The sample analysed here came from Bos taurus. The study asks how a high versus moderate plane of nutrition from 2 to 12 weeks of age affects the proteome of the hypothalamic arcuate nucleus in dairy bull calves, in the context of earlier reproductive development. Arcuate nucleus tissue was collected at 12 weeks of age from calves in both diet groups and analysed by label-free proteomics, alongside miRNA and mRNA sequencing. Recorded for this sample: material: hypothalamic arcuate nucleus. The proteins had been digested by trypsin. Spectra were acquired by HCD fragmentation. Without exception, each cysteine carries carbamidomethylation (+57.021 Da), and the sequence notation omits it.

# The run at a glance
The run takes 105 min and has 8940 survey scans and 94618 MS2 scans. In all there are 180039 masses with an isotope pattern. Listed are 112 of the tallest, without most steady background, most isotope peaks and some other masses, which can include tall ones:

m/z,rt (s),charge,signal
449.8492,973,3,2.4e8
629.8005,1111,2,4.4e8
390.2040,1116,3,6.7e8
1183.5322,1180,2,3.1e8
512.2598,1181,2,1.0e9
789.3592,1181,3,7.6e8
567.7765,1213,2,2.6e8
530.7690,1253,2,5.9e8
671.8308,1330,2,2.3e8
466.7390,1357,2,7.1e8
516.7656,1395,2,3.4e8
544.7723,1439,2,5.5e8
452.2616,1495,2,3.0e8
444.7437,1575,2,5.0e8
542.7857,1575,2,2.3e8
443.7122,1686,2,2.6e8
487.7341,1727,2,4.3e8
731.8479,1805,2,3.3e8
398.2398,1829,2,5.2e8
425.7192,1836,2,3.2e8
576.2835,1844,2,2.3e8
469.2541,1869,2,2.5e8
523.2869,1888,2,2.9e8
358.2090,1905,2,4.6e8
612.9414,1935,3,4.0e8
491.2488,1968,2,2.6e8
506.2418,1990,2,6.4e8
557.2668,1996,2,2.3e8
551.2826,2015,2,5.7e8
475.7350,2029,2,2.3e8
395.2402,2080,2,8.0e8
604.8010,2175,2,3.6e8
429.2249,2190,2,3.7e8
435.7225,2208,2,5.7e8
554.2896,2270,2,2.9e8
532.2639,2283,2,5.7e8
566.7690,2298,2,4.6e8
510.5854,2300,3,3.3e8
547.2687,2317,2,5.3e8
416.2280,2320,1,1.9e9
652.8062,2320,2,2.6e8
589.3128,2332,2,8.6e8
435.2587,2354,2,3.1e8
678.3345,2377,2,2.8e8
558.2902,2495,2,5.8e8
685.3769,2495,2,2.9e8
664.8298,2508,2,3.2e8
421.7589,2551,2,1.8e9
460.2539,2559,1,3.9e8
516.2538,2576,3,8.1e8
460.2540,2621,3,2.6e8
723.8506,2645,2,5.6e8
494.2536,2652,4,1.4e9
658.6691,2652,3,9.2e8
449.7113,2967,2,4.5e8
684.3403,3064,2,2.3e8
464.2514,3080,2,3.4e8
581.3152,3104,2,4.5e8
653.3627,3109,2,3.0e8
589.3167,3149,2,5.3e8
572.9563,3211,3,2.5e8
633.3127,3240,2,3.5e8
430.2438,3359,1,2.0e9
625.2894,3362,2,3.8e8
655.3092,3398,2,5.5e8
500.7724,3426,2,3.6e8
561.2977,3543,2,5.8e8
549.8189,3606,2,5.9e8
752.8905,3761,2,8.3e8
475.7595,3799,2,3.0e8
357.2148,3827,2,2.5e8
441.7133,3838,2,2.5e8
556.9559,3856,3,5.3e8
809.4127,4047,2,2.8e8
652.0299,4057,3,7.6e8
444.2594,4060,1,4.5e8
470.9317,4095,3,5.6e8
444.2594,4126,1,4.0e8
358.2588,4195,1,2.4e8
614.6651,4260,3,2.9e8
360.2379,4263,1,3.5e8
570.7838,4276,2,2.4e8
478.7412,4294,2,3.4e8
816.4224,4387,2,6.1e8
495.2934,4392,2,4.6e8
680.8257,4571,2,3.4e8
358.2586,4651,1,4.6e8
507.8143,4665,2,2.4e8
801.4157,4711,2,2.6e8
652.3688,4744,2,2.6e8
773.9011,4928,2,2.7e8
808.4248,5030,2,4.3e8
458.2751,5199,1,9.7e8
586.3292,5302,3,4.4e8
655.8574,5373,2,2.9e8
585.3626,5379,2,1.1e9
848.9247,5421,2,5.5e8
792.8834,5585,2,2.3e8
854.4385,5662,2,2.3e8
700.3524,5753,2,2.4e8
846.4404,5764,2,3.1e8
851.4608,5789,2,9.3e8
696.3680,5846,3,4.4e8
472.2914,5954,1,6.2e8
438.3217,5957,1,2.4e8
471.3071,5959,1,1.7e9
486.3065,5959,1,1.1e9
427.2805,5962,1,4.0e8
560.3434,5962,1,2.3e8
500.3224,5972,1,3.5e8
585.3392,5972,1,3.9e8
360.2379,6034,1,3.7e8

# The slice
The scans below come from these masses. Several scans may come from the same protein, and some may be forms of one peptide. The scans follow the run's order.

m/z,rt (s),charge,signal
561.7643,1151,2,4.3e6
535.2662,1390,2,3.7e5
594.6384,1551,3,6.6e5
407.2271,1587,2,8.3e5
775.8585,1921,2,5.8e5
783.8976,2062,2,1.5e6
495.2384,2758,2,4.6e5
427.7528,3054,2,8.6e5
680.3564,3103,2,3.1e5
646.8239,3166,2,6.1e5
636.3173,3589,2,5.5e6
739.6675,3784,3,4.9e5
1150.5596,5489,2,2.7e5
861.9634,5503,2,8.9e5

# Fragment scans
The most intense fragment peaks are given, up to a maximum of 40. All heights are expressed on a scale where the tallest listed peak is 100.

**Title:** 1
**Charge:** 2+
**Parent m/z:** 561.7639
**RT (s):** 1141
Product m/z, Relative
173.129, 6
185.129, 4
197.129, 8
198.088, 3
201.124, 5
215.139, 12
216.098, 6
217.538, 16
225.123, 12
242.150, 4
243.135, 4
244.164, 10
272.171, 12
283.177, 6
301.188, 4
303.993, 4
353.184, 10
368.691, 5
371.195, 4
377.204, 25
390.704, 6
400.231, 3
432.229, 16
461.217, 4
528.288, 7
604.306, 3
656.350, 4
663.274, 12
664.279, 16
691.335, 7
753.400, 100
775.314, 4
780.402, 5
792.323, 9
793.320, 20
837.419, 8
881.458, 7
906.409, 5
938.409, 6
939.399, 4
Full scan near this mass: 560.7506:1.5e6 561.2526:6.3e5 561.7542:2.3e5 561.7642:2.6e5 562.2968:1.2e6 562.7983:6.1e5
Ranked matches:
1. LASCSADGSVR (prob. 90%)
Assignments: y(6) 604.306, y(7) 691.335, y(9) 938.409, b(2) 185.129, y(4)-H2O 400.231, a(3) 244.164

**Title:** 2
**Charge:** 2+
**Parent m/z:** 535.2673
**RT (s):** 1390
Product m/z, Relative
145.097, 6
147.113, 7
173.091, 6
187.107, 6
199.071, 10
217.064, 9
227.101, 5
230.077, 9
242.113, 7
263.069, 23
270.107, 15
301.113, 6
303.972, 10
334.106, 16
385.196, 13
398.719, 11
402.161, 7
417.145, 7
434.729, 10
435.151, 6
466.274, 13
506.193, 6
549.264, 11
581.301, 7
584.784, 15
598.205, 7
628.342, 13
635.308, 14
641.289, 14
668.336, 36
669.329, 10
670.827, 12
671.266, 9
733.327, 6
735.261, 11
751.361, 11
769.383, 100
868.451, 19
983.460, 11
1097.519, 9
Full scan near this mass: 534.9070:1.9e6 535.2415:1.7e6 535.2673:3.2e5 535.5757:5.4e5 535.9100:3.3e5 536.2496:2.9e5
Ranked matches:
1. ADSPAGPEVAR (prob. 60%)
2. anything else (prob. 40%)
Assignments: y(6) 628.342, y(8)^2+ 398.719
Likely also present: M[+15.9949]DATANDVTSDRYK (3+), giving y(1) 147.113, b(2) 263.069, b(3) 334.106, b(4) 435.151, y(3) 466.274, b(5) 506.193, y(4) 581.301, y(5) 668.336, b(7) 735.261, y(6) 769.383, y(7) 868.451, y(9) 1097.519

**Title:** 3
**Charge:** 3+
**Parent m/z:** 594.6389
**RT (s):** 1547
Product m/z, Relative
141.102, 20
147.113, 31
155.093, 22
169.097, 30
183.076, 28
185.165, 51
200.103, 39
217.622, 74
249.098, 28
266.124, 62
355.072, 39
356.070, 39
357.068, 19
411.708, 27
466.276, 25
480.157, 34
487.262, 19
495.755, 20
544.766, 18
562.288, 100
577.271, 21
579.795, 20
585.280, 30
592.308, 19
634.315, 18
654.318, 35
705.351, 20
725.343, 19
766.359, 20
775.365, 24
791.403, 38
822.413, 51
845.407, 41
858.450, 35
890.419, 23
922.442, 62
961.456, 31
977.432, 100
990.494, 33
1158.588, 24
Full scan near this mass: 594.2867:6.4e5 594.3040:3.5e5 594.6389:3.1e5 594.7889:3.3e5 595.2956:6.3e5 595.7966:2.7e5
Ranked matches:
1. AQPSAPAPAPAPAPAHDSK with an M+1 precursor (prob. 90%)
Assignments: y(1) 147.113, y(6) 654.318, y(8) 822.413, y(8)^2+ 411.708, y(10) 990.494, y(10)^2+ 495.755, y(12) 1158.588, y(12)^2+ 579.795, b(2) 200.103, b(9) 791.403, b(2)-NH3 183.076

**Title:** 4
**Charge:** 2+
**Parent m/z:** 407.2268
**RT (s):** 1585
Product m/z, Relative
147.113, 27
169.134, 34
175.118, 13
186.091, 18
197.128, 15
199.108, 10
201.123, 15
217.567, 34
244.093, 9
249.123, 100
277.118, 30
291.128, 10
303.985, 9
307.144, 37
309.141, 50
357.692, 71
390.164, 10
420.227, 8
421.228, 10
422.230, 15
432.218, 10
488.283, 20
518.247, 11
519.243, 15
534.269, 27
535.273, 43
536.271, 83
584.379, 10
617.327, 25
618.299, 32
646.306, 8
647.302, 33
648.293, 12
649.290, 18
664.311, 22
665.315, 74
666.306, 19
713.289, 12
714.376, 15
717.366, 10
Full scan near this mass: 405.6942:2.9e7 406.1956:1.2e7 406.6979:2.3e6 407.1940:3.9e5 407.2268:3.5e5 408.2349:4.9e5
Ranked matches:
1. VPEEALR (prob. 95%)
Assignments: y(1) 175.118, y(4) 488.283, y(5) 617.327, y(6) 714.376, y(6)^2+ 357.692, b(2) 197.128, a(2) 169.134

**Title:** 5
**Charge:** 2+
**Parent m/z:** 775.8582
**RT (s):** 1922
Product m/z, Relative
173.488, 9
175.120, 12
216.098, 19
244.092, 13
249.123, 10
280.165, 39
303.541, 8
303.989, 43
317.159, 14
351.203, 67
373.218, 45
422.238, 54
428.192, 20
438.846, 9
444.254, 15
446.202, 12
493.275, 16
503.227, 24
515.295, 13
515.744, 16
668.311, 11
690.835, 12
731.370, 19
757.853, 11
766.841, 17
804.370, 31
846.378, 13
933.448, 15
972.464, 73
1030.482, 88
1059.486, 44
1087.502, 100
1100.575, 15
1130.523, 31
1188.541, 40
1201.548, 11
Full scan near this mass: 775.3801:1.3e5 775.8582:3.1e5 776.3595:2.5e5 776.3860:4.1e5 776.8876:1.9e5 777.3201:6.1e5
Ranked matches:
1. AGSFTGPSDSEAAPTR (prob. 99%)
Assignments: y(1) 175.120, y(3) 373.218, y(4) 444.254, y(5) 515.295, y(7) 731.370, y(10) 1030.482, y(10)^2+ 515.744, y(11) 1087.502, y(12) 1188.541, y(13)^2+ 668.311, b(3) 216.098, b(5)-H2O 446.202, b(6)-H2O 503.227, internal-FT 249.123

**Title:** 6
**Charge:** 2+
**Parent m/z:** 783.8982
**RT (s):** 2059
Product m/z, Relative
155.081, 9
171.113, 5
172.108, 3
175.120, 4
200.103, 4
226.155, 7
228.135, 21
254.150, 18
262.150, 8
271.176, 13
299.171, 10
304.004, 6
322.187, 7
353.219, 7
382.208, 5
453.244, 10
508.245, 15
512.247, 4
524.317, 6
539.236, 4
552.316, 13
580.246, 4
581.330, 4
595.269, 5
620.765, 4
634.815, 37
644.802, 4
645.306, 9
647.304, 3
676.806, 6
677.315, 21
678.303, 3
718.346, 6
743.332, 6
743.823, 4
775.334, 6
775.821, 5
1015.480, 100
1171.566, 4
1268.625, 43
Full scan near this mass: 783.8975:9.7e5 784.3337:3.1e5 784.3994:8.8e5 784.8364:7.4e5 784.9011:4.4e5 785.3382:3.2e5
Ranked matches:
1. VAGAPGVPAEASGEQAR (prob. 99%)
Assignments: y(1) 175.120, y(6) 647.304, y(7) 718.346, y(10) 1015.480, y(10)^2+ 508.245, y(12) 1171.566, y(13) 1268.625, y(13)^2+ 634.815, b(2) 171.113, b(3) 228.135, b(4) 299.171, b(6) 453.244, b(7) 552.316, a(4) 271.176, a(7) 524.317, internal-PG 155.081, internal-QA-CO 172.108, internal-QA 200.103, internal-PGV 254.150

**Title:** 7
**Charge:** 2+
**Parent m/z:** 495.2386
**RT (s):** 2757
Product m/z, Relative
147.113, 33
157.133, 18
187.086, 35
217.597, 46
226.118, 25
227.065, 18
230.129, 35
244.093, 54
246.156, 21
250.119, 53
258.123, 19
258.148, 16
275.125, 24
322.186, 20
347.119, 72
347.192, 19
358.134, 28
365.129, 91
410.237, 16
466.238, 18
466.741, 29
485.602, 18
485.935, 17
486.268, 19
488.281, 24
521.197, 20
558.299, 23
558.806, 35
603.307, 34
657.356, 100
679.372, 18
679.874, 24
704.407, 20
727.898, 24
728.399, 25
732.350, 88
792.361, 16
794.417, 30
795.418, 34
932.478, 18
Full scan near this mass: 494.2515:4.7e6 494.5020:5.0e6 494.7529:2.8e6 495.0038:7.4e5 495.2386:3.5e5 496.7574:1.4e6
Ranked matches:
1. AWEDLEAR (prob. 99%)
Assignments: y(2) 246.156, y(4) 488.281, y(5) 603.307, y(6) 732.350, b(2) 258.123, a(2) 230.129
Likely also present: DQNYPGAIAIHHPNVAEK (4+), giving y(1) 147.113, b(2) 244.093, y(3) 347.192, b(3) 358.134, b(4) 521.197, y(6) 657.356, y(7) 794.417

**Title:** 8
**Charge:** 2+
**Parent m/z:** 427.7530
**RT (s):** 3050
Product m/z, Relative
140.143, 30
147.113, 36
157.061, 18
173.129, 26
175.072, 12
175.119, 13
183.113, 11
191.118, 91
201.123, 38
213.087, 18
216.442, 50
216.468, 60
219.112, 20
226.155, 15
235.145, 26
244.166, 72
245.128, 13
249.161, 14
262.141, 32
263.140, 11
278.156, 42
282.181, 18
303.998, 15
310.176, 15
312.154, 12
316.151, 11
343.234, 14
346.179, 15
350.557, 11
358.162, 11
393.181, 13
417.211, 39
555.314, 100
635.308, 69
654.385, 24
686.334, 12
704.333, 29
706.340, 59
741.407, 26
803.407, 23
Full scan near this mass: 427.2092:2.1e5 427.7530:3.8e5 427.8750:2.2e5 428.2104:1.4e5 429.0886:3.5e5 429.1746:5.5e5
Ranked matches:
1. LSVPDVPK (prob. 99%)
Assignments: y(1) 147.113, y(2) 244.166, y(3) 343.234, y(5) 555.314, y(6) 654.385, y(7) 741.407, b(2) 201.123, y(2)-H2O 226.155, b(2)-H2O 183.113, b(3)-H2O 282.181, a(2) 173.129, internal-VPD 312.154

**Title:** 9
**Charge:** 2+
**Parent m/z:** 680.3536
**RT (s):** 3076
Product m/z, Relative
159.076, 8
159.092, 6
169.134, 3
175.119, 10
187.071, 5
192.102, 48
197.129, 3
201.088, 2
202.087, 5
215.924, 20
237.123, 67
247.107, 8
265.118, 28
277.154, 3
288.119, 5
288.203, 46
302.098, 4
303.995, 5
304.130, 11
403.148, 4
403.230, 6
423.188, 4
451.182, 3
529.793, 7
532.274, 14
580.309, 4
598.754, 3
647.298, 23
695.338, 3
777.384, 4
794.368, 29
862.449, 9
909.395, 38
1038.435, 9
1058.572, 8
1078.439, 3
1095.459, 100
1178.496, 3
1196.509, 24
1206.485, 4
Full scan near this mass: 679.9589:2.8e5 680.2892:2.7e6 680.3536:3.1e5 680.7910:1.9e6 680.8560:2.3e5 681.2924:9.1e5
Ranked matches:
1. EATPVEVVSAETK (prob. 90%)
Assignments: y(8) 862.449, y(10) 1058.572, y(10)^2+ 529.793, y(11)^2+ 580.309, b(2) 201.088

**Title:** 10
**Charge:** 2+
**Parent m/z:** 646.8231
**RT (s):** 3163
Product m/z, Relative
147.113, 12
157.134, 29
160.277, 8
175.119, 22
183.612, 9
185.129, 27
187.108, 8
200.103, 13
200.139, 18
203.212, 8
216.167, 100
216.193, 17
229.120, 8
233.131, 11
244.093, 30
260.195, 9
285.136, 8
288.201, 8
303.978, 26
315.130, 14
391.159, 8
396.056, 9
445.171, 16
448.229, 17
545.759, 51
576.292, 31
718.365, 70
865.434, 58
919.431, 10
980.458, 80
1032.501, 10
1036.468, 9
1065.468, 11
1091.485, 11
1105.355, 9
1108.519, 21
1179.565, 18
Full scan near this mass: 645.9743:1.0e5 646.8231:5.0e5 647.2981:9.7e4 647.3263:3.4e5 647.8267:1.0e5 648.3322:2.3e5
Ranked matches:
1. LAQDFAAQCLR (prob. 99%)
Assignments: y(1) 175.119, y(2) 288.201, y(3) 448.229, y(4) 576.292, y(6) 718.365, y(7) 865.434, y(8) 980.458, y(9) 1108.519, y(10) 1179.565, b(2) 185.129, y(9)-NH3 1091.485, y(9)-H2O^2+ 545.759, a(2) 157.134, internal-AQ 200.103, internal-QD 244.093, internal-AQD 315.130, internal-QDF 391.159

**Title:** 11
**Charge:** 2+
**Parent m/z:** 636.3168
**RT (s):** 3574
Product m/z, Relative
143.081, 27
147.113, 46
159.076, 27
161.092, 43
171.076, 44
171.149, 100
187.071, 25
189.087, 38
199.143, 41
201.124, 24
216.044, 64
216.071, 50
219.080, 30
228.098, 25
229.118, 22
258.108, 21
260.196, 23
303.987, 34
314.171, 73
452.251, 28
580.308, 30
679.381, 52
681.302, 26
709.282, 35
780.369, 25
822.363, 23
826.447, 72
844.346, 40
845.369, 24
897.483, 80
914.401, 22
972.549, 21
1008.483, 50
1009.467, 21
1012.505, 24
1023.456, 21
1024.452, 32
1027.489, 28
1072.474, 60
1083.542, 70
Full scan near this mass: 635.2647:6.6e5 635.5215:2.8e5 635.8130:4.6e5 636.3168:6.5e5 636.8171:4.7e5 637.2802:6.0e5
Ranked matches:
1. STGEAFVQFASK (prob. 99%)
Assignments: y(1) 147.113, y(4) 452.251, y(5) 580.308, y(6) 679.381, y(7) 826.447, y(8) 897.483, y(10) 1083.542, b(2) 189.087, b(2)-H2O 171.076, b(3)-H2O 228.098, a(2) 161.092, internal-GEA 258.108

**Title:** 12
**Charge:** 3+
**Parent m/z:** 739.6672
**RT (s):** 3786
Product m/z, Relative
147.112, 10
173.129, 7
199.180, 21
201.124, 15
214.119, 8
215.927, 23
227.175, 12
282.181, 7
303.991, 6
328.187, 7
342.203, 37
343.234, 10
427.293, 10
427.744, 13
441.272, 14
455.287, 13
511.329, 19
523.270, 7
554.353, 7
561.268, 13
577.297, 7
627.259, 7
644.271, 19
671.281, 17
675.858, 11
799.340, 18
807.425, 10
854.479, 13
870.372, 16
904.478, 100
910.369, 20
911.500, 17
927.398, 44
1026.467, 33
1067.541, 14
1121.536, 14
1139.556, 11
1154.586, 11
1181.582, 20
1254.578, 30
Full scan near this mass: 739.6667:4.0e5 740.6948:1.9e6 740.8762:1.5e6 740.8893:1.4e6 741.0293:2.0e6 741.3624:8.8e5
Ranked matches:
1. WASLADSYSDPGLSEDGPGHR (prob. 60%)
2. anything else (prob. 40%)
Assignments: y(5) 523.270, y(11) 1121.536, y(11)^2+ 561.268

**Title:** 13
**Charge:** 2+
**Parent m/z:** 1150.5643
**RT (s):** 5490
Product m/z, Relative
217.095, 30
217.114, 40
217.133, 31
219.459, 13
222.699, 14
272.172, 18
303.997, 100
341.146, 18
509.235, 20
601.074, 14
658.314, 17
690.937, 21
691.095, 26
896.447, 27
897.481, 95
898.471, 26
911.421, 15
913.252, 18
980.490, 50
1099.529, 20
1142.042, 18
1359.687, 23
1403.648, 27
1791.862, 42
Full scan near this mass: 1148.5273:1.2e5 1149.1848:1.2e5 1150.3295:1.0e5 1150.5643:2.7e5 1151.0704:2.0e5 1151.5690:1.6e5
Ranked matches:
1. GPGEPAPTSFFISDPSADAALPR (prob. 90%)
Assignments: y(2) 272.172, y(9) 897.481, y(11) 1099.529, y(13) 1359.687, y(17)^2+ 896.447, y(19)^2+ 980.490, b(4) 341.146, b(6) 509.235, b(14) 1403.648, prec-NH3^2+ 1142.042

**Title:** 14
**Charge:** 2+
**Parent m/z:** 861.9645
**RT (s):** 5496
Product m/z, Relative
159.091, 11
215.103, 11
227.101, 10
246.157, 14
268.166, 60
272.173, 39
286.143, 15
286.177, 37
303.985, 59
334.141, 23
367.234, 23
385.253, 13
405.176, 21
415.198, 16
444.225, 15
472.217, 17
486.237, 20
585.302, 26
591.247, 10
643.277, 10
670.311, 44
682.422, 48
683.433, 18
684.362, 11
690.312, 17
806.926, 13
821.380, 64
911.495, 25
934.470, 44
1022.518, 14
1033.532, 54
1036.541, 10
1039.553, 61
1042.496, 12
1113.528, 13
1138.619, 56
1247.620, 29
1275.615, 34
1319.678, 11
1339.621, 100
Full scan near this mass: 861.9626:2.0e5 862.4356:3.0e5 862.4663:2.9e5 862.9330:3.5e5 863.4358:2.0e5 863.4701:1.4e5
Ranked matches:
1. VADWLVQNDPSLLPR (prob. 99%)
Assignments: y(2) 272.173, y(3) 385.253, y(6) 682.422, y(8) 911.495, y(9) 1039.553, y(10) 1138.619, b(3) 286.143, b(4) 472.217, b(5) 585.302, b(6) 684.362, y(9)-NH3 1022.518, a(4) 444.225, internal-DWL 415.198, internal-ADWL 486.237, immonium W 159.091
Likely also present: ALTVPELTQQM[+15.9949]FDSK (2+), giving b(3) 286.177, y(5) 643.277, y(9) 1113.528, y(11) 1339.621

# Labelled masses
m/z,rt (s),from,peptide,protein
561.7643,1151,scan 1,LASCSADGSVR,STRN4
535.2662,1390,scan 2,ADSPAGPEVAR (uncertain),"CEP170B, if the peptide is right"
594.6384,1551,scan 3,AQPSAPAPAPAPAPAHDSK with an M+1 precursor,CEP170B
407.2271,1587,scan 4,VPEEALR,CEP170B
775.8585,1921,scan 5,AGSFTGPSDSEAAPTR,CEP170B
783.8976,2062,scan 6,VAGAPGVPAEASGEQAR,CEP170B
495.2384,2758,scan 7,AWEDLEAR,CEP170B
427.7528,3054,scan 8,LSVPDVPK,DOCK7
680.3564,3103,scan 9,EATPVEVVSAETK,CEP170B
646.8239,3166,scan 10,LAQDFAAQCLR,CEP170B
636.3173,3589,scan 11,STGEAFVQFASK,HNRNPH3
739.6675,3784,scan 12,WASLADSYSDPGLSEDGPGHR (uncertain),"CEP170B, if the peptide is right"
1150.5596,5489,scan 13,GPGEPAPTSFFISDPSADAALPR,CEP170B
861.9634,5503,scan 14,VADWLVQNDPSLLPR,CEP170B

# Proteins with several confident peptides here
- Scans 3, 4, 5, 6, 7, 9, 10, 13 and 14: 9 peptides of Centrosomal protein 170B (CEP170B, G3X6H0). These scans cover residues 138-144, 335-362, 403-419, 533-543, 821-843, 858-876, 1227-1242 and 1518-1525 of its 1635 residues. Scans 2 and 12 may belong here too.